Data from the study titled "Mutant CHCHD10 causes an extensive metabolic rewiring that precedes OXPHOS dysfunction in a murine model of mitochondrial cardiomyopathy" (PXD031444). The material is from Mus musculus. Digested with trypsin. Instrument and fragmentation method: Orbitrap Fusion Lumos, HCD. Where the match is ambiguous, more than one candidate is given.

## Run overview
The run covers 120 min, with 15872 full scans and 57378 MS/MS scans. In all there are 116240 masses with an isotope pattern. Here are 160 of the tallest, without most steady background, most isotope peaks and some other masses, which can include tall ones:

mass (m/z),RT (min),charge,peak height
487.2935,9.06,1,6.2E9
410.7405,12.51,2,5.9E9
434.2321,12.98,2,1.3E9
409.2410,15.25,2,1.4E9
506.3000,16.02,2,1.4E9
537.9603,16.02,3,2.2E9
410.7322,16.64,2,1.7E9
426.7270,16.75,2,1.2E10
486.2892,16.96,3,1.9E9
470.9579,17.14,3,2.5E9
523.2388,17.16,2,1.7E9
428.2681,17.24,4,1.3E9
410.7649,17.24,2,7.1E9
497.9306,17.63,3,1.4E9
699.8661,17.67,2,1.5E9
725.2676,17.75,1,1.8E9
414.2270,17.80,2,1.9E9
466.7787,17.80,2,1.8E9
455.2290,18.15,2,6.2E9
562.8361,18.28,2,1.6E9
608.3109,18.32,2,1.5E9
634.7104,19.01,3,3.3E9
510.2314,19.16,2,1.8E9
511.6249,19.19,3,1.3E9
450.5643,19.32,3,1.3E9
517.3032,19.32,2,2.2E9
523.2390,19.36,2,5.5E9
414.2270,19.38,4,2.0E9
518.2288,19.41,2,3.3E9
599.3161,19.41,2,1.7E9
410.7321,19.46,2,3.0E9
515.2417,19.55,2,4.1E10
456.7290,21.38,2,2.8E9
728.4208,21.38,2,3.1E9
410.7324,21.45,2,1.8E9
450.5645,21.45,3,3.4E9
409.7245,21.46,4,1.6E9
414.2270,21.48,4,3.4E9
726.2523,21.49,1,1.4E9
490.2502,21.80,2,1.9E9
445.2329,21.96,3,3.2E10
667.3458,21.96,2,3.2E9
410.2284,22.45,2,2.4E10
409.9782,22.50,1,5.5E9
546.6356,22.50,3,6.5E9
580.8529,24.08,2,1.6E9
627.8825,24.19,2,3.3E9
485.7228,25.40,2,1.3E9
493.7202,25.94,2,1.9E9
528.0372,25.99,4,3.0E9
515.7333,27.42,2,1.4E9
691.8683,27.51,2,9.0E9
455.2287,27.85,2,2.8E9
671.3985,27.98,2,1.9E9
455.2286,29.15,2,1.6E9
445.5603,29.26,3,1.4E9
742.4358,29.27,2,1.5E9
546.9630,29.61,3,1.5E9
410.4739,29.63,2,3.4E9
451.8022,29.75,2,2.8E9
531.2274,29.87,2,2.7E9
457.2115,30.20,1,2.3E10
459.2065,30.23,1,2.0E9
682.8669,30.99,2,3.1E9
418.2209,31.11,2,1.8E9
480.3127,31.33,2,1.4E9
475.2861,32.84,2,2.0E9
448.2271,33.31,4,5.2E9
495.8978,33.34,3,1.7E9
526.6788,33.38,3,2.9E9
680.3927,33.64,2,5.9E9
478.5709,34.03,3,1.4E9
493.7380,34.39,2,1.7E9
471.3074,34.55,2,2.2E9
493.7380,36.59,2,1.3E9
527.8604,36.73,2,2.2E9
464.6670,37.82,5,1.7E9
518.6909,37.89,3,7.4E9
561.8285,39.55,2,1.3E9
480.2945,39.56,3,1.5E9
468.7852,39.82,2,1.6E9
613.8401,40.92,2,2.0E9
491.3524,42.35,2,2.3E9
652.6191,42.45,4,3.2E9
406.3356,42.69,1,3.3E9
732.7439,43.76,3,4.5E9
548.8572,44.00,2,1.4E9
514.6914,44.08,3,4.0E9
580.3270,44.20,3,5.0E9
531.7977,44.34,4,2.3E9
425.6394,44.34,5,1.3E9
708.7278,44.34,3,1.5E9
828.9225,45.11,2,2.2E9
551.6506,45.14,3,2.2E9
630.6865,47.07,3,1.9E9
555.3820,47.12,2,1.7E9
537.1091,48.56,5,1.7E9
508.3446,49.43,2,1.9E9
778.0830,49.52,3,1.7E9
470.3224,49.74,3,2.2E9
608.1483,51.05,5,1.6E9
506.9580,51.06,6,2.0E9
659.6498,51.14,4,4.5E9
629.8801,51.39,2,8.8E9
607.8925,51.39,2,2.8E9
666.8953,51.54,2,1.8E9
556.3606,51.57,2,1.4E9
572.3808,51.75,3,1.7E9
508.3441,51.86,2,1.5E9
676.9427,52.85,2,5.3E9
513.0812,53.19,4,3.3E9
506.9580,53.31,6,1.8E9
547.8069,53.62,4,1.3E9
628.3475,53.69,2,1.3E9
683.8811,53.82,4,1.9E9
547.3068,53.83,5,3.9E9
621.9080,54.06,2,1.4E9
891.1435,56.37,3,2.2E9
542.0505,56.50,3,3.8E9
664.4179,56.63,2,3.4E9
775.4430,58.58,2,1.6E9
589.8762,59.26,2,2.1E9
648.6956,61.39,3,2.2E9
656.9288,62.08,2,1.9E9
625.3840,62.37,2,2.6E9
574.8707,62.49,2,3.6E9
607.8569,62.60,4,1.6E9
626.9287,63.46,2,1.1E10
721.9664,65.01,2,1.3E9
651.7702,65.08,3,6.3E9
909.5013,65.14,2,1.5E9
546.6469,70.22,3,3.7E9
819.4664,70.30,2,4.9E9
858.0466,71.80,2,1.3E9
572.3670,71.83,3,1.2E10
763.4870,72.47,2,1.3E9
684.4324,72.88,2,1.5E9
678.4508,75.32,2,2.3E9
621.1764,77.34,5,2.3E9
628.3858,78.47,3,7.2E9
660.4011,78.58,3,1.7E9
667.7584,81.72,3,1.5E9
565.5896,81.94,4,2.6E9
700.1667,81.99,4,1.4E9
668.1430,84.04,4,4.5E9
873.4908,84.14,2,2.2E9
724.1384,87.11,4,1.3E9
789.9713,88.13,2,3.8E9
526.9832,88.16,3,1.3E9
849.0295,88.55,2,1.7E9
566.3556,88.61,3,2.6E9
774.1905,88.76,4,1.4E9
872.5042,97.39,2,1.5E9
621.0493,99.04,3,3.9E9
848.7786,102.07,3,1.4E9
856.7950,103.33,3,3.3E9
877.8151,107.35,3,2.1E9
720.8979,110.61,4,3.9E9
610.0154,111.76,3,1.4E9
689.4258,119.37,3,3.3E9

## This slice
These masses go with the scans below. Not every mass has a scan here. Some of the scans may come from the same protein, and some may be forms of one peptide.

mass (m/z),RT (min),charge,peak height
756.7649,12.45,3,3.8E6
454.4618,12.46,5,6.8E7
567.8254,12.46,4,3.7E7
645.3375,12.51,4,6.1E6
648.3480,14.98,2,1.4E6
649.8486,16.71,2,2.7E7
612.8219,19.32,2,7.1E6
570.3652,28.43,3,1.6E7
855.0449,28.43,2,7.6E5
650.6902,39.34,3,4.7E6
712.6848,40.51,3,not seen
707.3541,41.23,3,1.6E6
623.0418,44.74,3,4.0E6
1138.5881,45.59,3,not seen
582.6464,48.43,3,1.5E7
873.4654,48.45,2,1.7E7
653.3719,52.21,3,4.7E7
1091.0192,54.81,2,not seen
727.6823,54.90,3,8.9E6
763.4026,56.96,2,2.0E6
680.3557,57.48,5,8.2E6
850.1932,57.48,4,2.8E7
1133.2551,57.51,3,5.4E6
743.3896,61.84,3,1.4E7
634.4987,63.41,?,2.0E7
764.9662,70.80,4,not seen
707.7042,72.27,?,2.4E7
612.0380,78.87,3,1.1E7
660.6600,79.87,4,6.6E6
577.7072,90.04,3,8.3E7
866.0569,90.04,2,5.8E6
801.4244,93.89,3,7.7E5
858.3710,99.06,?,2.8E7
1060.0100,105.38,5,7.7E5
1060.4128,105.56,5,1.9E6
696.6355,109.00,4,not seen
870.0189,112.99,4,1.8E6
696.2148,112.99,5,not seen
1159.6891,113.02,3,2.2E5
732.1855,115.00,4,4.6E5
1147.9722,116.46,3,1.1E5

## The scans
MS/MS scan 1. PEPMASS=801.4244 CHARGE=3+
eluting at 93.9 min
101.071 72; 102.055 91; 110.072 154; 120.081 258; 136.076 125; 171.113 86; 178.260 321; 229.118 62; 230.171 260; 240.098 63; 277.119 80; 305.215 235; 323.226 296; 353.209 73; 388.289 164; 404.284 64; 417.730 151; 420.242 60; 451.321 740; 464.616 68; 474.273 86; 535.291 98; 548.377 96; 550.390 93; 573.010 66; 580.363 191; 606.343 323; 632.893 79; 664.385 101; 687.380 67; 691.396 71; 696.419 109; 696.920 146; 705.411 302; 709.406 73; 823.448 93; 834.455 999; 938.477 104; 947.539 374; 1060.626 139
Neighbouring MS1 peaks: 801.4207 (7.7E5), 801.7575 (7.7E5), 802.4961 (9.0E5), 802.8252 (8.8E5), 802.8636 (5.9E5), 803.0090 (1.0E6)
Interpretation: (tmtpro)-DSVVEILFEQDNEEK(tmtpro) (99%)
Source protein: Actin-related protein 10 (Actr10, Q9QZB7)
Peak identities:
y1 451.32
y2 580.36
y3 709.41
y4 823.45
y5 938.48
b1 420.24
b3 606.34
b4 705.41
b5 834.46
b6 947.54
b7 1060.63
y3-H2O 691.40
VE internal 229.12
FE internal 277.12
Q immonium 101.07
E immonium 102.06
F immonium 120.08
whole tag 305.22

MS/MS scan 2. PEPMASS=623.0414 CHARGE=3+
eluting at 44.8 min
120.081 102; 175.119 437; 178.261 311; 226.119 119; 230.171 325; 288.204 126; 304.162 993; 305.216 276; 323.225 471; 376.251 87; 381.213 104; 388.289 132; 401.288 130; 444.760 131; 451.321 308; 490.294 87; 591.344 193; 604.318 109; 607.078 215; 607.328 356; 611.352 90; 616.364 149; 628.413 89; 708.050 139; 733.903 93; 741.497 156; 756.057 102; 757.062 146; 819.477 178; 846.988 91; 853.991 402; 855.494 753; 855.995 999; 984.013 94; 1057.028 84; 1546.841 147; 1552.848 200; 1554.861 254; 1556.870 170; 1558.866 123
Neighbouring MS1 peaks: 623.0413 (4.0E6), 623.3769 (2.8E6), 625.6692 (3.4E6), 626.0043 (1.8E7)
Interpretation: (tmtpro)-ALRLPQTATC(cam)K(tmtpro) (90%)
Source protein: Complement factor B (Cfb, P04186)
Peak identities:
y1 451.32
y2 611.35
b1 376.25
b3(2+) 323.23
b3-NH3 628.41
b4-NH3 741.50
whole tag 305.22

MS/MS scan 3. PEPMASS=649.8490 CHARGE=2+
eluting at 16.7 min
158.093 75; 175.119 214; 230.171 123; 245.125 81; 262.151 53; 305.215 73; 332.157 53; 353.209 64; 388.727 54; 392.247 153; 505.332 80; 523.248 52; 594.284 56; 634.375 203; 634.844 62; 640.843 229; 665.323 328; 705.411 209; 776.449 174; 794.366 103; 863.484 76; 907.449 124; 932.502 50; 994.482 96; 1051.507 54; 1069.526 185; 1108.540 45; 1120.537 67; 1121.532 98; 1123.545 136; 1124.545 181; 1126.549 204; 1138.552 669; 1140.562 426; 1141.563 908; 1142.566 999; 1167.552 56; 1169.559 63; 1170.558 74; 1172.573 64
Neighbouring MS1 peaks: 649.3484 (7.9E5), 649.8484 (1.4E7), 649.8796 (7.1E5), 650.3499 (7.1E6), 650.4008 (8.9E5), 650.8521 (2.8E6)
Interpretation: unidentified

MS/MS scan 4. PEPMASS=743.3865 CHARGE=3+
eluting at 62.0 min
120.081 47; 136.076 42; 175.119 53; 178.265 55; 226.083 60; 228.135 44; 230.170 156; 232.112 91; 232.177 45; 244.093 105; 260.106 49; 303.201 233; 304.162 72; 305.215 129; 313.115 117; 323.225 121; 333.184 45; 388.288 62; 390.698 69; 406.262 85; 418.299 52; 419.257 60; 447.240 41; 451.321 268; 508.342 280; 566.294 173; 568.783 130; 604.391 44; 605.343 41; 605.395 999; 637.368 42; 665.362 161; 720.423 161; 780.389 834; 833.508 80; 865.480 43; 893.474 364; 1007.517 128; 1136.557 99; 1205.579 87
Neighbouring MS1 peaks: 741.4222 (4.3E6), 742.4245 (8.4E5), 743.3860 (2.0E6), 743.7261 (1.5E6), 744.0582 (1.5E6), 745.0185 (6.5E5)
Interpretation: (tmtpro)-TC(cam)VDINEC(cam)VLDPGK(tmtpro) (90%)
Source protein: Fibrillin-1 (Fbn1, Q61554)
Peak identities:
y1 451.32
y2 508.34
y3 605.40
y3(2+) 303.20
y4 720.42
y5 833.51
b1 406.26
b2 566.29
b3 665.36
b4 780.39
b5 893.47
b6 1007.52
b7 1136.56
a3 637.37
a5 865.48
NE-H2O internal 226.08
IN internal 228.14
C(cam)V-CO internal 232.11
NE internal 244.09
C(cam)V internal 260.11
whole tag 305.22

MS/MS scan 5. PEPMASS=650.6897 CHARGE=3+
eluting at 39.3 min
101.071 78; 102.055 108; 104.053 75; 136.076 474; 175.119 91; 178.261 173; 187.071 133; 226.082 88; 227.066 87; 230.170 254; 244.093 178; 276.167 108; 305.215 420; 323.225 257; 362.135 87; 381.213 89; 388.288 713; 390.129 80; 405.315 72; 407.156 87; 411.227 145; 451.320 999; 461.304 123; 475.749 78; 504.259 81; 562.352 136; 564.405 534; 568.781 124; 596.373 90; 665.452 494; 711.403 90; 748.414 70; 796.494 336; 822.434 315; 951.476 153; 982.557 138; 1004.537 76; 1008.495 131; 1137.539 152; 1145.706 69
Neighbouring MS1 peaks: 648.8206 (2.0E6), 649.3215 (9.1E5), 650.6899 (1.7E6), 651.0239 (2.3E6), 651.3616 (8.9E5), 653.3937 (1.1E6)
Interpretation: QDYK(tmtpro)EGEMTLK(tmtpro) (99%)
Source protein: Proteasome subunit alpha type-4 (Psma4, Q9R1P0)
Peak identities:
y1 451.32
y2 564.41
y3 665.45
y4 796.49
y6 982.56
b2 244.09
b3 407.16
b2-H2O 226.08
b2-NH3 227.07
b3-NH3 390.13
b4-NH3 822.43
b4-H2O(2+) 411.23
b5-NH3 951.48
b5-H2O(2+) 475.75
b6-NH3 1008.50
b6-H2O(2+) 504.26
b7-NH3 1137.54
b7-H2O(2+) 568.78
a1 101.07
EG internal 187.07
K(tmtpro)E internal 562.35
YK(tmtpro) internal 596.37
DYK(tmtpro) internal 711.40
K(tmtpro)EGE internal 748.41
E immonium 102.06
M immonium 104.05
Y immonium 136.08
whole tag 305.22

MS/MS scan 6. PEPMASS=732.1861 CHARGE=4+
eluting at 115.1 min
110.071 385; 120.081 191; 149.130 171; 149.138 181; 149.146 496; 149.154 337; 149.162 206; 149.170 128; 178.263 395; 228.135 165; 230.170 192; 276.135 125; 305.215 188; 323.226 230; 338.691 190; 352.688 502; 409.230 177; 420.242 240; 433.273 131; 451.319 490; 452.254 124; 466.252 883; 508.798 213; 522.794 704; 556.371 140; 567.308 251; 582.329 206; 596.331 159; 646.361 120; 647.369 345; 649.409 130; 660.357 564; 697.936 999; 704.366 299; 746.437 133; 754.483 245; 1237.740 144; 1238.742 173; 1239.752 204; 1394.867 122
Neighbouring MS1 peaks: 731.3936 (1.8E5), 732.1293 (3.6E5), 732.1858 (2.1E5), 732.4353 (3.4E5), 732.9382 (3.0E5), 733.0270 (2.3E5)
Interpretation: (tmtpro)-DFHINLFQVLPWLK(tmtpro)DK(tmtpro) (99%)
Source protein: Complement factor B (Cfb, P04186)
Peak identities:
y1 451.32
y4(2+) 556.37
y5(2+) 649.41
y5(3+) 433.27
y6 1394.87
y6(2+) 697.94
y7(2+) 754.48
b1 420.24
b2 567.31
b3 704.37
b3(2+) 352.69
b4(2+) 409.23
b5(2+) 466.25
b6(2+) 522.79
b7(2+) 596.33
b8(2+) 660.36
IN internal 228.14
FQ internal 276.14
H immonium 110.07
F immonium 120.08
whole tag 305.22

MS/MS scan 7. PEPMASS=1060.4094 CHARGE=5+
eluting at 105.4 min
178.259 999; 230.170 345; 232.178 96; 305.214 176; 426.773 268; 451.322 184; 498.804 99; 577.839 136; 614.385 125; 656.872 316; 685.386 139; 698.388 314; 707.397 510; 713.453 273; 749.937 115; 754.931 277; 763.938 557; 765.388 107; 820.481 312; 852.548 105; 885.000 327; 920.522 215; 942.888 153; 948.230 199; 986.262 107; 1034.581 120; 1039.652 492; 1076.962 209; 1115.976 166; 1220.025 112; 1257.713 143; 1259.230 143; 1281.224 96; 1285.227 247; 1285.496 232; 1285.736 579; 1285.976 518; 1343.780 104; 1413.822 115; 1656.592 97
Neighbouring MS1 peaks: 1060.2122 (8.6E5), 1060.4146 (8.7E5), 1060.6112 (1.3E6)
Interpretation: (tmtpro)-K(tmtpro)DGSASGTTLLEALDC(cam)ILPPTRPTDK(tmtpro)PLRLPLQDVYK(tmtpro) at M+2 (90%)
Source protein: Elongation factor 1-alpha 1 (Eef1a1, P10126)
Peak identities:
y1 451.32
y2 614.39
y3 713.45
y12(2+) 1039.65
y19(3+) 948.23
y22(3+) 1076.96
b2 852.55
b2(2+) 426.77
b4(2+) 498.80
b6(2+) 577.84
b8(2+) 656.87
b9(2+) 707.40
b10(2+) 763.94
b11(2+) 820.48
b12(2+) 885.00
b13(2+) 920.52
b15(2+) 1034.58
b9-H2O(2+) 698.39
b10-H2O(2+) 754.93
whole tag 305.21

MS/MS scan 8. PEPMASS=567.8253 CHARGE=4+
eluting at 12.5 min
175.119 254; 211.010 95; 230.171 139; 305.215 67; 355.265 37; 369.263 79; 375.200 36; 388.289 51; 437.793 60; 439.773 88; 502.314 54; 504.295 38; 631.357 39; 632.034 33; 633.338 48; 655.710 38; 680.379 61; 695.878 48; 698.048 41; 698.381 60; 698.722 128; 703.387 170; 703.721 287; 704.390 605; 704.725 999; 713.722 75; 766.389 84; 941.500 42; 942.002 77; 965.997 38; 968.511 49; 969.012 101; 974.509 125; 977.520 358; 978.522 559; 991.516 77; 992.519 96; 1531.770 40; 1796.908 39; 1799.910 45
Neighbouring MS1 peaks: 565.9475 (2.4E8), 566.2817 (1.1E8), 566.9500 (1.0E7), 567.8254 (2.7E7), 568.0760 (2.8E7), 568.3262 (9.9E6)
Interpretation: (tmtpro)-K(tmtpro)HEEEEAK(tmtpro)AER (99%)
Source protein: Proteasome subunit alpha type-4 (Psma4, Q9R1P0)
Peak identities:
y1 175.12
y3 375.20
y5(2+) 439.77
y6(2+) 504.30
y8(2+) 633.34
y10 1531.77
y10(2+) 766.39
b1(2+) 369.26
b2(2+) 437.79
b3(2+) 502.31
b5(2+) 631.36
b6(2+) 695.88
b8(3+) 632.03
b9(3+) 655.71
b10(3+) 698.72
whole tag 305.22

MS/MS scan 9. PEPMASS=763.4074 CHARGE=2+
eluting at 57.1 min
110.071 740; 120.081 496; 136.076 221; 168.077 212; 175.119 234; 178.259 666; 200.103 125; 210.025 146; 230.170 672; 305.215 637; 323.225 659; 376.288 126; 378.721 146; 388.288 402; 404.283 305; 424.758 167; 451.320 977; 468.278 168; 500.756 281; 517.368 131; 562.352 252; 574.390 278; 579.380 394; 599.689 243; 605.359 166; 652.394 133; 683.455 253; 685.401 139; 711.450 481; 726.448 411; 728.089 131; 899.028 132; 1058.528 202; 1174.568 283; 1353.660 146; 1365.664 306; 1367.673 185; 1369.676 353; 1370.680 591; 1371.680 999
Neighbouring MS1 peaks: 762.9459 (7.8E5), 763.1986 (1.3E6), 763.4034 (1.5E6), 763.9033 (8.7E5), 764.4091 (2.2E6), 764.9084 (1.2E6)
Interpretation: (tmtpro)-YFNSYTLTGR (60%)
Source protein: ATP synthase F(0) complex subunit k, mitochondrial (Atp5mk, Q78IK2), if the peptide is right
Peak identities:
y1 175.12
y9 1058.53
b1 468.28
F immonium 120.08
Y immonium 136.08
whole tag 305.22

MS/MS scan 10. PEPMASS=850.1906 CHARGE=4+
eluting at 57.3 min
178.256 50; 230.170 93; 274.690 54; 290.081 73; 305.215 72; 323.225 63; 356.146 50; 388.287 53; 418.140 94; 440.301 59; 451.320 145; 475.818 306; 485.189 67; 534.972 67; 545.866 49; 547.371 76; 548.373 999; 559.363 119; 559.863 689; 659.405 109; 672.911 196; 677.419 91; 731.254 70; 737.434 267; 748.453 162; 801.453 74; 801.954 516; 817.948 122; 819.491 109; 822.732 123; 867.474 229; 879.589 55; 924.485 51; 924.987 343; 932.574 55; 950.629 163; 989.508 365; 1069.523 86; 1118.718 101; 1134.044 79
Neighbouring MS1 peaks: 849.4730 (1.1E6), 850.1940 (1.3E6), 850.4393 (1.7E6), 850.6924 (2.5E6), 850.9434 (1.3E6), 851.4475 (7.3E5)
Interpretation: (tmtpro)-K(tmtpro)AAAPAPEEEMDEC(cam)EQALAAEPK(tmtpro) (99%)
Source protein: Elongation factor 1-gamma (Eef1g, Q9D8N0)
Peak identities:
y1 451.32
y2 548.37
y2(2+) 274.69
y3 677.42
y4 748.45
y5 819.49
y6 932.57
b3 879.59
b3(2+) 440.30
b4 950.63
b4(2+) 475.82
b6 1118.72
b6(2+) 559.86
b8(2+) 672.91
b9(2+) 737.43
b10(2+) 801.95
b11(2+) 867.47
b12(2+) 924.99
b13(2+) 989.51
b14(2+) 1069.52
b15(2+) 1134.04
y3-H2O 659.41
EC(cam) internal 290.08
PEE internal 356.15
C(cam)EQ internal 418.14
PEEE internal 485.19
PEEEMD internal 731.25
whole tag 305.22

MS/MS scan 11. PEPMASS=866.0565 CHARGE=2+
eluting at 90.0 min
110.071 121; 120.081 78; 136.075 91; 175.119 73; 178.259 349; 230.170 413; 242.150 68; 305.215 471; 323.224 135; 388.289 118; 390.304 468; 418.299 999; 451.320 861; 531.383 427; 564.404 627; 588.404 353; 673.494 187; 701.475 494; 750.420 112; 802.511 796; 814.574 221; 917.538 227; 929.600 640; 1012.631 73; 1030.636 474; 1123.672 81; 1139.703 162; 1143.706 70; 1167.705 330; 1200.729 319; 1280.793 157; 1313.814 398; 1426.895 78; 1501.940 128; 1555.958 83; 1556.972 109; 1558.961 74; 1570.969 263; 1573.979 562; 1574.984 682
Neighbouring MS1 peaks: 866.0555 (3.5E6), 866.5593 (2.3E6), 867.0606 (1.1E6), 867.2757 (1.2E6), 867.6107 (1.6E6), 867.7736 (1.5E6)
Interpretation: (tmtpro)-ILGLLDTHLK(tmtpro) (99%)
Source protein: Elongation factor 1-gamma (Eef1g, Q9D8N0)
Peak identities:
y1 451.32
y2 564.40
y4 802.51
y5 917.54
y7 1143.71
y8 1200.73
y9 1313.81
b1 418.30
b2 531.38
b3 588.40
b5 814.57
b6 929.60
b8 1167.71
b9 1280.79
b7-H2O 1012.63
a1 390.30
H immonium 110.07
whole tag 305.22

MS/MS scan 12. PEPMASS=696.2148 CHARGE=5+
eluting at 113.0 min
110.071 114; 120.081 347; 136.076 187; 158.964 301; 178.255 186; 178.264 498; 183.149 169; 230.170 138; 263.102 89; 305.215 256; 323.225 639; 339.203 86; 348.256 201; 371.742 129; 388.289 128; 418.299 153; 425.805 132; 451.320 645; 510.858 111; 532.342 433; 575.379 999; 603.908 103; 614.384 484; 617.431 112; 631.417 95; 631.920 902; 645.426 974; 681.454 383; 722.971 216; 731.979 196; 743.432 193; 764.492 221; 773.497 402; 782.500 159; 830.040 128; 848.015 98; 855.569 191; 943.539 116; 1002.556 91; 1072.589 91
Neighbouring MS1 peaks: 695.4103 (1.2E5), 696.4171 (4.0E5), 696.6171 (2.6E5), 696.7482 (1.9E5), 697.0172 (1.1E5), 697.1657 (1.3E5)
Interpretation: (tmtpro)-LK(tmtpro)LGEIVTTIPTIGFNVETVEYK(tmtpro) (99%)
Source protein: ADP-ribosylation factor 1 (Arf1, P84078) (or a close relative)
Peak identities:
y1 451.32
y2 614.38
y3 743.43
y5 943.54
y6 1072.59
b1 418.30
b2(2+) 425.81
b4(2+) 510.86
b5(2+) 575.38
b6(2+) 631.92
b7(2+) 681.45
b8(2+) 731.98
b9(2+) 782.50
b8-H2O(2+) 722.97
b9-H2O(2+) 773.50
b10-H2O(2+) 830.04
F immonium 120.08
Y immonium 136.08
whole tag 305.22

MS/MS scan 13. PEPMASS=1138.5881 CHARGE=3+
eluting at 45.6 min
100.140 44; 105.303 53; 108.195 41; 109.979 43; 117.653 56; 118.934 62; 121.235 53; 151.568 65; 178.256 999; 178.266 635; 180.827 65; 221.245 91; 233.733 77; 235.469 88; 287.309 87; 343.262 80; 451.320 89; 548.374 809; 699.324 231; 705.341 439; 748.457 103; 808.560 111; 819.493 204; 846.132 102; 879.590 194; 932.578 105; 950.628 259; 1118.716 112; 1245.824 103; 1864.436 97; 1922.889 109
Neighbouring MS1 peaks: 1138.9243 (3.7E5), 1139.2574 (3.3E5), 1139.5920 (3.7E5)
Compared with scan 10, the neutral mass is about 16.01 Da heavier. The peaks in common include that scan's b3, b4, b6, y1, y2, y4, y5 and y6.
Interpretation: (tmtpro)-K(tmtpro)AAAPAPEEEM(ox)DEC(cam)EQALAAEPK(tmtpro) (90%)
Source protein: Elongation factor 1-gamma (Eef1g, Q9D8N0)
Peak identities:
y1 451.32
y2 548.37
y4 748.46
y5 819.49
y6 932.58
b2 808.56
b3 879.59
b4 950.63
b6 1118.72
y14-H2O 1922.89

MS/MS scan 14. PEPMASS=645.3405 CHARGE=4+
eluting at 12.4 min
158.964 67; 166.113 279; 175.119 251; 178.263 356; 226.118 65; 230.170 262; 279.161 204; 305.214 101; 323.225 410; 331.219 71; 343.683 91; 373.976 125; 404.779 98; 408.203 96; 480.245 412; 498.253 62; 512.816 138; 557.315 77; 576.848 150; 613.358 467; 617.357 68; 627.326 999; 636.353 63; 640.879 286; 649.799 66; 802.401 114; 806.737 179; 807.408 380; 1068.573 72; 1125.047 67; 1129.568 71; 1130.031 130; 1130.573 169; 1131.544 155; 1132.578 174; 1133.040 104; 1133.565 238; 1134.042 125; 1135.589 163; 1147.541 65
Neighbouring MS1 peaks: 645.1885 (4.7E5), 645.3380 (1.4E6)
Interpretation: (tmtpro)-AK(tmtpro)SEQQPQEEEEPERR (99%)
Source protein: RalA-binding protein 1 (Ralbp1, Q62172)
Peak identities:
y1 175.12
y2 331.22
y2(2+) 166.11
y4 557.32
y4(2+) 279.16
y5(2+) 343.68
y6(2+) 408.20
y10(2+) 649.80
b2(2+) 404.78
b4(2+) 512.82
b5(2+) 576.85
b6(2+) 640.88
whole tag 305.21

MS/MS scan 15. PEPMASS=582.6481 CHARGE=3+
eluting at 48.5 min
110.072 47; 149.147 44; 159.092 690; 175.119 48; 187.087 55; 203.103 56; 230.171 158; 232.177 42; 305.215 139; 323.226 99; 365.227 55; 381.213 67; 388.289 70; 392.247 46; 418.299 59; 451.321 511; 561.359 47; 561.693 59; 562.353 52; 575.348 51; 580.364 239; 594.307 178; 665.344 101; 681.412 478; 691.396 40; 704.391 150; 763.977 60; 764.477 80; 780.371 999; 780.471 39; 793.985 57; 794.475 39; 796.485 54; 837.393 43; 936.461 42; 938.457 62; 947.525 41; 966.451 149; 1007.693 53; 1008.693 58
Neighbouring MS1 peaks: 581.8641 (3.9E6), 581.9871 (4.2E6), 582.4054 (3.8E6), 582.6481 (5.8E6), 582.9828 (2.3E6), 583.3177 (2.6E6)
Interpretation: (tmtpro)-SSDADWVTEK(tmtpro) (99%)
Source protein: Complement factor B (Cfb, P04186)
Peak identities:
y1 451.32
y2 580.36
y3 681.41
b1 392.25
b3 594.31
b4 665.34
b5 780.37
b6 966.45
y2-H2O 562.35
a6 938.46
W immonium 159.09
whole tag 305.22

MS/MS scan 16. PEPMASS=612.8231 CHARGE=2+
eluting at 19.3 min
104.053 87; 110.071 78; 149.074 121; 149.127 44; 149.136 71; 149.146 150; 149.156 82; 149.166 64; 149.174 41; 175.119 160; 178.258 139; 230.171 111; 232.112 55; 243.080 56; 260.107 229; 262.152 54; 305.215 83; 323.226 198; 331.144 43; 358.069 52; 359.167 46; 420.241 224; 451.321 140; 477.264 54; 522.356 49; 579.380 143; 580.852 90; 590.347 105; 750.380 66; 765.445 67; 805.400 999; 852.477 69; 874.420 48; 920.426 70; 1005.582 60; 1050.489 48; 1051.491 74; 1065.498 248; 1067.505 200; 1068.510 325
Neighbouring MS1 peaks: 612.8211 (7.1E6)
Interpretation: (tmtpro)-N(deam)GLC(cam)VNSR (99%)
Source protein: Fibrillin-1 (Fbn1, Q61554)
Peak identities:
y1 175.12
y2 262.15
y7 805.40
b1 420.24
b2 477.26
b3 590.35
b4 750.38
y3-NH3 359.17
GLC(cam) internal 331.14
whole tag 305.22

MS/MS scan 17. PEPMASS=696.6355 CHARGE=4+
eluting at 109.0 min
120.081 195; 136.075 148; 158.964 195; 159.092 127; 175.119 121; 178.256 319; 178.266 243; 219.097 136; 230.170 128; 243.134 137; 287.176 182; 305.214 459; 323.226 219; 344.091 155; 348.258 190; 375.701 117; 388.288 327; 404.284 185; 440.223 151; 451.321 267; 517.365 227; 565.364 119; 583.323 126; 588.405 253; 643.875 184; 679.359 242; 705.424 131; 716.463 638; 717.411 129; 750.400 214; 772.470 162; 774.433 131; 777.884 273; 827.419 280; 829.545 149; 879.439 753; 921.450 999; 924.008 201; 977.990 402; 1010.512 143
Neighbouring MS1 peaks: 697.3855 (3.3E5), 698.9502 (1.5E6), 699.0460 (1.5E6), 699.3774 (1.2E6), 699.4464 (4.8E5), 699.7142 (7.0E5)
Interpretation: (tmtpro)-VLAQLLGMVC(cam)EVRPQVHPNYR (99%)
Source protein: V-type proton ATPase subunit G 2 (Atp6v1g2, Q9WTT4)
Peak identities:
y1 175.12
y8 1010.51
y12(2+) 777.88
y13(2+) 827.42
y15(2+) 921.45
y16(2+) 977.99
b1 404.28
b2 517.37
b3 588.41
b4 716.46
b5 829.55
Y immonium 136.08
whole tag 305.21

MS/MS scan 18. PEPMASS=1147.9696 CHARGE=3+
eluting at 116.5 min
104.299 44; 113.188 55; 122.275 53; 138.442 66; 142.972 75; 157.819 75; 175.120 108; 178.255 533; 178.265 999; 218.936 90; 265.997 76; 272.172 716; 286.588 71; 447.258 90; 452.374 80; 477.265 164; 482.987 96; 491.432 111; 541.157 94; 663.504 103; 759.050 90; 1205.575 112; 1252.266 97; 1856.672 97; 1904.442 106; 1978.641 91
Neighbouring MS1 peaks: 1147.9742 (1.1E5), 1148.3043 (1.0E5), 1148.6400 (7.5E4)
Interpretation: none found

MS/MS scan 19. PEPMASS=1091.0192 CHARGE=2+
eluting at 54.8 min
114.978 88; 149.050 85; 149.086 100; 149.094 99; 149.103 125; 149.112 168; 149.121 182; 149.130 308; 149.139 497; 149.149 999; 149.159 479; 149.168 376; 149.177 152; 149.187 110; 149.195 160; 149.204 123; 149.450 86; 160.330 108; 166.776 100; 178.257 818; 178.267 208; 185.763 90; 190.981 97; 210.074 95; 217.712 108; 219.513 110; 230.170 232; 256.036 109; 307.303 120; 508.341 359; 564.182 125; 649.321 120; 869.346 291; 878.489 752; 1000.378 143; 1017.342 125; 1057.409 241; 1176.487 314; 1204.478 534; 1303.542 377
Interpretation: (tmtpro)-C(cam)EC(cam)DMGFVPSADGK(tmtpro) (90%)
Source protein: Fibrillin-1 (Fbn1, Q61554)
Peak identities:
y2 508.34
y6 878.49
b4 869.35
b5 1000.38
b6 1057.41
b7 1204.48
b8 1303.54
a7 1176.49

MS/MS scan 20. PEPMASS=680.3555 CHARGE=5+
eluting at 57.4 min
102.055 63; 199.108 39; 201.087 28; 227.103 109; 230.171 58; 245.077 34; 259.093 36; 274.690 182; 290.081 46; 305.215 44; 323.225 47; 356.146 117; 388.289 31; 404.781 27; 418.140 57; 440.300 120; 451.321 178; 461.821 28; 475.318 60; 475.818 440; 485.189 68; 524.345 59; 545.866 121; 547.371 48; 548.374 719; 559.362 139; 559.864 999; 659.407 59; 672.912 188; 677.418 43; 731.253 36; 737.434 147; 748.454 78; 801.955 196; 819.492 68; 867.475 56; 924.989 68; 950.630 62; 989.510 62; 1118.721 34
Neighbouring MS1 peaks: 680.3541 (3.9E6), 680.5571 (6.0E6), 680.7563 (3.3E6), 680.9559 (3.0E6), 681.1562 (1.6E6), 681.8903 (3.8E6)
The same neutral mass as scan 10, at another charge and at about the same time. Recurring here: scan 10's b12(2+), b13(2+), y1, y2, y2(2+), y3, y4 and y5.
Interpretation: (tmtpro)-K(tmtpro)AAAPAPEEEMDEC(cam)EQALAAEPK(tmtpro) (99%)
Source protein: Elongation factor 1-gamma (Eef1g, Q9D8N0)
Peak identities:
y1 451.32
y2 548.37
y2(2+) 274.69
y3 677.42
y4 748.45
y5 819.49
b2(2+) 404.78
b3(2+) 440.30
b4 950.63
b4(2+) 475.82
b5(2+) 524.35
b6 1118.72
b6(2+) 559.86
b8(2+) 672.91
b9(2+) 737.43
b10(2+) 801.96
b11(2+) 867.48
b12(2+) 924.99
b13(2+) 989.51
y3-H2O 659.41
PE-CO internal 199.11
AE internal 201.09
PE internal 227.10
DE internal 245.08
EE internal 259.09
EC(cam) internal 290.08
PEE internal 356.15
C(cam)EQ internal 418.14
PEEE internal 485.19
PEEEMD internal 731.25
E immonium 102.06
whole tag 305.22

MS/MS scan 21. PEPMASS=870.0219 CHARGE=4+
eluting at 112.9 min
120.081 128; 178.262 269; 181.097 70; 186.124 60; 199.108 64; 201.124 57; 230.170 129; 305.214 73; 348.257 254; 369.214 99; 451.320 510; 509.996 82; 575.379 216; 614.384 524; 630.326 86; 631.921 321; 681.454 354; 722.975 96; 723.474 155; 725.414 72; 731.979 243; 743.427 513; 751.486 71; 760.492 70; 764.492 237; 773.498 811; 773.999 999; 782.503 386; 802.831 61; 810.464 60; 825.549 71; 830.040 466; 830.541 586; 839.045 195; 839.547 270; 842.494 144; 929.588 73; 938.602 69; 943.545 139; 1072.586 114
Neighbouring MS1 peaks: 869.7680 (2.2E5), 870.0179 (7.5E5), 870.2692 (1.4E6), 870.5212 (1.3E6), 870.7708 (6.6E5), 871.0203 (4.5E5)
Same neutral mass as scan 12, in a different charge state and at about the same time. Shared peaks include that scan's b7(2+), b8(2+), b9(2+), y1, y2, y3, y5 and y6.
Interpretation: (tmtpro)-LK(tmtpro)LGEIVTTIPTIGFNVETVEYK(tmtpro) (99%)
Source protein: ADP-ribosylation factor 1 (Arf1, P84078) (or a close relative)
Peak identities:
y1 451.32
y2 614.38
y3 743.43
y4 842.49
y5 943.55
y6 1072.59
b5(2+) 575.38
b6(2+) 631.92
b7(2+) 681.45
b8(2+) 731.98
b9(2+) 782.50
b10(2+) 839.05
y3-H2O 725.41
b8-H2O(2+) 722.98
b9-H2O(2+) 773.50
b10-H2O(2+) 830.04
b12-NH3(2+) 929.59
PT-H2O internal 181.10
PT internal 199.11
VT internal 201.12
PTIG internal 369.21
PTIGFN internal 630.33
F immonium 120.08
whole tag 305.21
b8-H2O(2+) 13C 723.47
b9-H2O(2+) 13C 774.00
b10-H2O(2+) 13C 830.54
b10(2+) 13C 839.55

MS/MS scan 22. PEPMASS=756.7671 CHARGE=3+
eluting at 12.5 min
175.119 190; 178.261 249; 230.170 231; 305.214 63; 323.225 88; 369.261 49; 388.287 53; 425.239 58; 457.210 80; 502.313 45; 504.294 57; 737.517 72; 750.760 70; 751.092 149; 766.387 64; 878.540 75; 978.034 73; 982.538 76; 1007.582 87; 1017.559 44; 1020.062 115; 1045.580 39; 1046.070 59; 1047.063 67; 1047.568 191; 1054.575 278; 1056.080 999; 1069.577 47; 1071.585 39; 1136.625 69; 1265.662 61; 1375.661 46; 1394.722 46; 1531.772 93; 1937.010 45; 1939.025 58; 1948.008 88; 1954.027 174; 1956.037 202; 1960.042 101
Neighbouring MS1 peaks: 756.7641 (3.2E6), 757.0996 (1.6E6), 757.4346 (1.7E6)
The same neutral mass as scan 8, at another charge and at about the same time. Shared peaks include scan 8's b1(2+), b3(2+), y1, y6(2+), y10 and y10(2+).
Interpretation: (tmtpro)-K(tmtpro)HEEEEAK(tmtpro)AER (99%)
Source protein: Proteasome subunit alpha type-4 (Psma4, Q9R1P0)
Peak identities:
y1 175.12
y5 878.54
y6 1007.58
y6(2+) 504.29
y7 1136.63
y8 1265.66
y9 1394.72
y10 1531.77
y10(2+) 766.39
b1 737.52
b1(2+) 369.26
b3(2+) 502.31
parent-H2O(3+) 750.76
parent-NH3(3+) 751.09
whole tag 305.21

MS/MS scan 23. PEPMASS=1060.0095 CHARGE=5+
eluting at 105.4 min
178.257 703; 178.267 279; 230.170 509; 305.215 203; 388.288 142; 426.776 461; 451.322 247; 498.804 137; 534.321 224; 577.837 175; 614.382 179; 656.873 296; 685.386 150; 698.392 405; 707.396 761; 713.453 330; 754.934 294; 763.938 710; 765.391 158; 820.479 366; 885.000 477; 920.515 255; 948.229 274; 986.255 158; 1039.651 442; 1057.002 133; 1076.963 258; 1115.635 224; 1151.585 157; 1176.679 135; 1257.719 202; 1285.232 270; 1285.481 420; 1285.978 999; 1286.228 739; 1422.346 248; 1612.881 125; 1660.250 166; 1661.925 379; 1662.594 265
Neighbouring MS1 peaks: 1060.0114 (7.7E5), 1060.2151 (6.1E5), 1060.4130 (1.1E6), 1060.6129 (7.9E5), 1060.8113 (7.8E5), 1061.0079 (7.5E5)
Interpretation: (tmtpro)-K(tmtpro)DGSASGTTLLEALDC(cam)ILPPTRPTDK(tmtpro)PLRLPLQDVYK(tmtpro) (90%)
Source protein: Elongation factor 1-alpha 1 (Eef1a1, P10126)
Peak identities:
y1 451.32
y2 614.38
y3 713.45
y12(2+) 1039.65
y19(3+) 948.23
y22(3+) 1076.96
y25(3+) 1176.68
b2(2+) 426.78
b4(2+) 498.80
b5(2+) 534.32
b6(2+) 577.84
b8(2+) 656.87
b9(2+) 707.40
b10(2+) 763.94
b11(2+) 820.48
b12(2+) 885.00
b13(2+) 920.52
b9-H2O(2+) 698.39
b10-H2O(2+) 754.93
whole tag 305.22

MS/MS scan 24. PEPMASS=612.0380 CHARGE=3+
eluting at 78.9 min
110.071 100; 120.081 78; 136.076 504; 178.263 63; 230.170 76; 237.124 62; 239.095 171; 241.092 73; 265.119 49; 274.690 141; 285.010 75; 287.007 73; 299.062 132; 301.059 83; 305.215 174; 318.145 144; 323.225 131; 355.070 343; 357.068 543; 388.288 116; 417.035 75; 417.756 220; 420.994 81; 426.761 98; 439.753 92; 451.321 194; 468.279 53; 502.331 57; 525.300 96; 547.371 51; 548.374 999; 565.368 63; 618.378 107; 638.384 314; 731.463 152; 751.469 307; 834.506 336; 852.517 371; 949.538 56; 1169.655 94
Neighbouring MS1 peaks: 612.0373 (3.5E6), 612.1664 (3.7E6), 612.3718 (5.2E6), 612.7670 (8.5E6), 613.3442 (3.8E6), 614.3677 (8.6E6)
Interpretation: (tmtpro)-YGLLTYATVPK(tmtpro) (99%)
Source protein: Complement factor B (Cfb, P04186)
Peak identities:
y1 451.32
y2 548.37
y2(2+) 274.69
b1 468.28
b2 525.30
b3 638.38
b4 751.47
b5 852.52
y4-NH3 731.46
b5-H2O 834.51
b8-H2O 1169.66
TY-CO internal 237.12
TY internal 265.12
Y immonium 136.08
whole tag 305.22

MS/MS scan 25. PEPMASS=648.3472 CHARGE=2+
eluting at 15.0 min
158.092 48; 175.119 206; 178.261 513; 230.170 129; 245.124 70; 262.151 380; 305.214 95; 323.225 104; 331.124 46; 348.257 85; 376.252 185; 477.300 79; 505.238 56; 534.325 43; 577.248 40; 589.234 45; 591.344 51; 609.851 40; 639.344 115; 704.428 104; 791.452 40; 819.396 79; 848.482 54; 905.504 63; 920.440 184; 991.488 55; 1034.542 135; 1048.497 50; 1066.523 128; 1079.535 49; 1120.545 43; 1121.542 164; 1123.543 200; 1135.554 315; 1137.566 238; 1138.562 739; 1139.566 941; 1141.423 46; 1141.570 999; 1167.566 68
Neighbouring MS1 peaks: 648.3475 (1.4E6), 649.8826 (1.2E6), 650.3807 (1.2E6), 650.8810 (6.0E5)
Interpretation: (tmtpro)-ATGGLSGGESR (99%)
Source protein: Centromere protein V (Cenpv, Q9CXS4)
Peak identities:
y1 175.12
y2 262.15
y5 505.24
y9 819.40
y10 920.44
b1 376.25
b2 477.30
b3 534.33
b4 591.34
b5 704.43
b6 791.45
b7 848.48
b8 905.50
b9 1034.54
y1-NH3 158.09
y2-NH3 245.12
a1 348.26
parent-H2O(2+) 639.34
SGGE internal 331.12
whole tag 305.21

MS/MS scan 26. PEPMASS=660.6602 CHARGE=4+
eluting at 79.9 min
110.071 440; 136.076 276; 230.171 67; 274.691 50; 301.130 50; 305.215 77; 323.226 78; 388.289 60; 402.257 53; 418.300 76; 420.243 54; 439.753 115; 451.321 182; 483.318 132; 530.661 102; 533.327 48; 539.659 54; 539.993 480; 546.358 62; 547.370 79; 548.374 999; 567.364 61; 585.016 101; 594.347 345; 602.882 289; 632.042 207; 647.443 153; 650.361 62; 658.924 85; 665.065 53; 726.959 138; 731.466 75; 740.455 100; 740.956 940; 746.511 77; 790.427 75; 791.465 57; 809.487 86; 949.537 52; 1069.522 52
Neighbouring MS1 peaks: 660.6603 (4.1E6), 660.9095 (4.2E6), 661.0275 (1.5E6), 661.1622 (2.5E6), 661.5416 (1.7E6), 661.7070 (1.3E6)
Interpretation: (tmtpro)-DIK(tmtpro)PAALYHYLVVPK(tmtpro) (99%)
Source protein: Adenosine 5'-monophosphoramidase HINT3 (Hint3, Q9CPS6)
Peak identities:
y1 451.32
y2 548.37
y2(2+) 274.69
y3 647.44
y4 746.51
b1 420.24
b2 533.33
b3(2+) 483.32
b5(2+) 567.36
b6(2+) 602.88
b8(2+) 740.96
b9(2+) 809.49
b9(3+) 539.99
b10(3+) 594.35
b11(3+) 632.04
b12(3+) 665.07
YH internal 301.13
H immonium 110.07
Y immonium 136.08
whole tag 305.22

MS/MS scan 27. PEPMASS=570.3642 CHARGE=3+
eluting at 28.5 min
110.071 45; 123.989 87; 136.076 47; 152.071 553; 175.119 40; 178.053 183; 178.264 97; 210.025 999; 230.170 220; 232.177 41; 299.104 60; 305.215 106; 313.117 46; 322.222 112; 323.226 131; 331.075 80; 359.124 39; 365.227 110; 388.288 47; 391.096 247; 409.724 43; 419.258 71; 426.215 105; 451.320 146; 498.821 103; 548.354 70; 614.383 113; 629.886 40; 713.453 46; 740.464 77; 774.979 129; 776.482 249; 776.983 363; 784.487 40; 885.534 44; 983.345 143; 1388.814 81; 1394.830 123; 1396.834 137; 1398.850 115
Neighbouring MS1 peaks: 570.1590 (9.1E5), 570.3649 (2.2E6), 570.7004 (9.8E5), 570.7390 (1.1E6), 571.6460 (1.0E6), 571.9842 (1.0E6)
Interpretation: (tmtpro)-SK(tmtpro)TAVYK(tmtpro) (90%)
Source protein: Caveolae-associated protein 1 (Cavin1, O54724)
Peak identities:
y1 451.32
y2 614.38
y3 713.45
y4 784.49
y5 885.53
b4(2+) 498.82
b5(2+) 548.35
b6(2+) 629.89
Y immonium 136.08
whole tag 305.22

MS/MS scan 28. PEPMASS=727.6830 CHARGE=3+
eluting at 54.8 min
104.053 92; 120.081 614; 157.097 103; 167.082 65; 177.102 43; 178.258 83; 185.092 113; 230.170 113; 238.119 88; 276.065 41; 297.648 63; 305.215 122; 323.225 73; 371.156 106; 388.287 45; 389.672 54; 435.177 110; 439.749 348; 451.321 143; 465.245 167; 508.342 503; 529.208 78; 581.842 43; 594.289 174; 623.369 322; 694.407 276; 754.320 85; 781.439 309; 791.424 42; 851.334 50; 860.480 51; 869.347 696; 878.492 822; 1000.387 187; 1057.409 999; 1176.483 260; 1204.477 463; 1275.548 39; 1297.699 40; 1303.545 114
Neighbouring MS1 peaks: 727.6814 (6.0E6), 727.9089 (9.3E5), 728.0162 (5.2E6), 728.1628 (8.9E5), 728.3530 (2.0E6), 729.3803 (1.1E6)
The same neutral mass as scan 19, at another charge and at about the same time. Shared peaks include scan 19's b4, b5, b6, b7, b8, y2 and y6.
Interpretation: (tmtpro)-C(cam)EC(cam)DMGFVPSADGK(tmtpro) (99%)
Source protein: Fibrillin-1 (Fbn1, Q61554)
Peak identities:
y1 451.32
y2 508.34
y3 623.37
y4 694.41
y5 781.44
y6 878.49
y6(2+) 439.75
b1 465.25
b2 594.29
b3 754.32
b4 869.35
b5 1000.39
b6 1057.41
b7 1204.48
b8 1303.55
y6-H2O 860.48
b4-H2O 851.33
a7 1176.48
a8 1275.55
PS-CO internal 157.10
PS-H2O internal 167.08
PS internal 185.09
C(cam)D internal 276.07
PSAD internal 371.16
M immonium 104.05
F immonium 120.08
whole tag 305.22

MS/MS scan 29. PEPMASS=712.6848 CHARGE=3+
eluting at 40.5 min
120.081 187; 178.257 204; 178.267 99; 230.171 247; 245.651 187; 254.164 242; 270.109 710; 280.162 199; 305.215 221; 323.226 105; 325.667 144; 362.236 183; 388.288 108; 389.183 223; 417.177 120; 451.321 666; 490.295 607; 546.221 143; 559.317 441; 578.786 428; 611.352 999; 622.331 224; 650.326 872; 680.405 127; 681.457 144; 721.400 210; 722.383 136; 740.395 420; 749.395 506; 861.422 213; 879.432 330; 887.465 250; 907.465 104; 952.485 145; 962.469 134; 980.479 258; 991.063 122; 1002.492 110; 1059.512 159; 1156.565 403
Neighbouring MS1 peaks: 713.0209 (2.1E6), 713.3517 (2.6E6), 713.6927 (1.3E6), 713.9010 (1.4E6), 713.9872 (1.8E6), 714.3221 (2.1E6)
Interpretation: none found

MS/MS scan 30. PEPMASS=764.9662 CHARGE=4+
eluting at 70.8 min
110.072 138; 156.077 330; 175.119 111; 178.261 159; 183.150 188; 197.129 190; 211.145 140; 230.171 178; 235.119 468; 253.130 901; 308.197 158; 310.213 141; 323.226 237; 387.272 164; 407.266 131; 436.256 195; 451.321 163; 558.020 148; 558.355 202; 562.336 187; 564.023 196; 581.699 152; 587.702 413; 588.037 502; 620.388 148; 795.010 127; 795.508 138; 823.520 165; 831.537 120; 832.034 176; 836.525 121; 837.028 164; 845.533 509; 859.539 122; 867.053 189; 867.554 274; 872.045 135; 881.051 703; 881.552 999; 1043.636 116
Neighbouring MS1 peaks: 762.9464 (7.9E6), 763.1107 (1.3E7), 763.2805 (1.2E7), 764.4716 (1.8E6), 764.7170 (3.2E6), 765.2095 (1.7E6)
Interpretation: not identified

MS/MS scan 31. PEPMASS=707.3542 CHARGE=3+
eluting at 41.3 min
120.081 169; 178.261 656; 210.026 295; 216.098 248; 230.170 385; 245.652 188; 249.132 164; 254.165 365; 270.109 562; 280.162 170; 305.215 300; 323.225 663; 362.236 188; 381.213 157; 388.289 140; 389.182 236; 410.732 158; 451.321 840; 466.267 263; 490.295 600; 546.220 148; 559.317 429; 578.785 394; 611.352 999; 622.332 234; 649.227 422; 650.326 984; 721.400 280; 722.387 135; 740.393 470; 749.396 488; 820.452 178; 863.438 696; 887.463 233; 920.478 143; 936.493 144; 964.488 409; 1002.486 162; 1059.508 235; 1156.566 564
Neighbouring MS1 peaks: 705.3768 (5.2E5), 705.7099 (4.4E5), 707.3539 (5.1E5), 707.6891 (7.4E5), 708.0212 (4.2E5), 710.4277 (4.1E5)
Interpretation: (tmtpro)-GQC(cam)VNTPGDFEC(cam)K(tmtpro) (99%)
Source protein: Fibrillin-1 (Fbn1, Q61554)
Peak identities:
y1 451.32
y2 611.35
y3 740.39
y4 887.46
y5 1002.49
y6 1059.51
y7 1156.57
y7(2+) 578.79
b1 362.24
b2 490.30
b3 650.33
b4 749.40
b5 863.44
b6 964.49
y3-H2O 722.39
a3 622.33
a4 721.40
a6 936.49
NT internal 216.10
PGD internal 270.11
PGDFE internal 546.22
F immonium 120.08
whole tag 305.22

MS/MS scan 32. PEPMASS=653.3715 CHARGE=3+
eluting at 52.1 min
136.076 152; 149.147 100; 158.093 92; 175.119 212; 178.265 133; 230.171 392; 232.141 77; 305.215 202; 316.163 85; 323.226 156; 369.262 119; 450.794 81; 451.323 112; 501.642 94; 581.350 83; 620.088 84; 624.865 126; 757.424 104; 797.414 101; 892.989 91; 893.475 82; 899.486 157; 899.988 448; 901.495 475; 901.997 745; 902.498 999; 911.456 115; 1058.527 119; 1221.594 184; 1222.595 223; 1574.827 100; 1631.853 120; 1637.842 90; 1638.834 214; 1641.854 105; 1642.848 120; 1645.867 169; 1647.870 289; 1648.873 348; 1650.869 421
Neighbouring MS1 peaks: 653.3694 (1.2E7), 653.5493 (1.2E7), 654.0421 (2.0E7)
Interpretation: (tmtpro)-K(tmtpro)YFNSYTLTGR (99%)
Source protein: ATP synthase F(0) complex subunit k, mitochondrial (Atp5mk, Q78IK2)
Peak identities:
y1 175.12
y2 232.14
y7 797.41
y8 911.46
y9 1058.53
y10 1221.59
b1(2+) 369.26
b2(2+) 450.79
b4(2+) 581.35
b5(2+) 624.87
y1-NH3 158.09
y3-NH3 316.16
Y immonium 136.08
whole tag 305.22
y10 13C 1222.60

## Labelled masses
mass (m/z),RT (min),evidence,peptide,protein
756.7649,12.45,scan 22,(tmtpro)-K(tmtpro)HEEEEAK(tmtpro)AER,Psma4
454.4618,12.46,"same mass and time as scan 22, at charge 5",(tmtpro)-K(tmtpro)HEEEEAK(tmtpro)AER,Psma4
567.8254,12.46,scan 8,(tmtpro)-K(tmtpro)HEEEEAK(tmtpro)AER,Psma4
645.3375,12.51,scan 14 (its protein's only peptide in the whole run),(tmtpro)-AK(tmtpro)SEQQPQEEEEPERR,Ralbp1 (rests on one peptide)
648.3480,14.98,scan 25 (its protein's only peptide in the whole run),(tmtpro)-ATGGLSGGESR,Cenpv (rests on one peptide)
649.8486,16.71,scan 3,not assigned,-
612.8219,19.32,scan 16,(tmtpro)-N(deam)GLC(cam)VNSR,Fbn1
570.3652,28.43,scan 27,(tmtpro)-SK(tmtpro)TAVYK(tmtpro),Cavin1
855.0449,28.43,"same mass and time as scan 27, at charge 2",(tmtpro)-SK(tmtpro)TAVYK(tmtpro),Cavin1
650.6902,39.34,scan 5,QDYK(tmtpro)EGEMTLK(tmtpro),Psma4
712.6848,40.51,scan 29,not assigned,-
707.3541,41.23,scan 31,(tmtpro)-GQC(cam)VNTPGDFEC(cam)K(tmtpro),Fbn1
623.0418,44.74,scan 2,(tmtpro)-ALRLPQTATC(cam)K(tmtpro),Cfb
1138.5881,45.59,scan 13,(tmtpro)-K(tmtpro)AAAPAPEEEM(ox)DEC(cam)EQALAAEPK(tmtpro),Eef1g
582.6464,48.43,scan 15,(tmtpro)-SSDADWVTEK(tmtpro),Cfb
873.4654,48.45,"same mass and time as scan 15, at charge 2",(tmtpro)-SSDADWVTEK(tmtpro),Cfb
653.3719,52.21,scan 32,(tmtpro)-K(tmtpro)YFNSYTLTGR,Atp5mk
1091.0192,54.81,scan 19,(tmtpro)-C(cam)EC(cam)DMGFVPSADGK(tmtpro),Fbn1
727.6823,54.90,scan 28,(tmtpro)-C(cam)EC(cam)DMGFVPSADGK(tmtpro),Fbn1
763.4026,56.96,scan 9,(tmtpro)-YFNSYTLTGR (uncertain),"Atp5mk, if the peptide is right"
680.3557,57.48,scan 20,(tmtpro)-K(tmtpro)AAAPAPEEEMDEC(cam)EQALAAEPK(tmtpro),Eef1g
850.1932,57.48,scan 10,(tmtpro)-K(tmtpro)AAAPAPEEEMDEC(cam)EQALAAEPK(tmtpro),Eef1g
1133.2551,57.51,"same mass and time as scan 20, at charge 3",(tmtpro)-K(tmtpro)AAAPAPEEEMDEC(cam)EQALAAEPK(tmtpro),Eef1g
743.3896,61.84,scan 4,(tmtpro)-TC(cam)VDINEC(cam)VLDPGK(tmtpro),Fbn1
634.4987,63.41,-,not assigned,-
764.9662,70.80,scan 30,not assigned,-
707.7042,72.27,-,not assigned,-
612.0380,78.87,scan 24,(tmtpro)-YGLLTYATVPK(tmtpro),Cfb
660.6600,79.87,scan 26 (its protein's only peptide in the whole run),(tmtpro)-DIK(tmtpro)PAALYHYLVVPK(tmtpro),Hint3 (rests on one peptide)
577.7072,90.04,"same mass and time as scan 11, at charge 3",(tmtpro)-ILGLLDTHLK(tmtpro),Eef1g
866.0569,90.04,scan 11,(tmtpro)-ILGLLDTHLK(tmtpro),Eef1g
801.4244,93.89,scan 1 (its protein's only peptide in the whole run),(tmtpro)-DSVVEILFEQDNEEK(tmtpro),Actr10 (rests on one peptide)
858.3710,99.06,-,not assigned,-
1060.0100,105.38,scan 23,(tmtpro)-K(tmtpro)DGSASGTTLLEALDC(cam)ILPPTRPTDK(tmtpro)PLRLPLQDVYK(tmtpro),Eef1a1
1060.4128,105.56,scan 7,(tmtpro)-K(tmtpro)DGSASGTTLLEALDC(cam)ILPPTRPTDK(tmtpro)PLRLPLQDVYK(tmtpro) at M+2,Eef1a1
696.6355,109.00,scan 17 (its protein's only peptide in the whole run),(tmtpro)-VLAQLLGMVC(cam)EVRPQVHPNYR,Atp6v1g2 (rests on one peptide)
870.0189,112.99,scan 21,(tmtpro)-LK(tmtpro)LGEIVTTIPTIGFNVETVEYK(tmtpro),Arf1 (or a close relative)
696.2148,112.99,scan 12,(tmtpro)-LK(tmtpro)LGEIVTTIPTIGFNVETVEYK(tmtpro),Arf1 (or a close relative)
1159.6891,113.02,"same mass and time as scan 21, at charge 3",(tmtpro)-LK(tmtpro)LGEIVTTIPTIGFNVETVEYK(tmtpro),Arf1 (or a close relative)
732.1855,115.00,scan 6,(tmtpro)-DFHINLFQVLPWLK(tmtpro)DK(tmtpro),Cfb
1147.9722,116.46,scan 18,not assigned,-

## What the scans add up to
- Scans 2, 6, 15 and 24: 4 peptides of Complement factor B (Cfb, P04186). These scans cover residues 306-316, 326-335, 603-613 and 737-752 of its 761 residues.
- Scans 4, 16, 19, 28 and 31: 4 peptides of Fibrillin-1 (Fbn1, Q61554). These scans cover residues 925-932, 1086-1098, 1431-1444 and 1972-1985 of its 2873 residues.
- Scans 5, 8 and 22: 2 peptides of Proteasome subunit alpha type-4 (Psma4, Q9R1P0). These scans cover residues 177-187 and 239-249 of its 261 residues.
- Scans 10, 11, 13 and 20: 2 peptides of Elongation factor 1-gamma (Eef1g, Q9D8N0). These scans cover residues 138-147 and 253-275 of its 437 residues.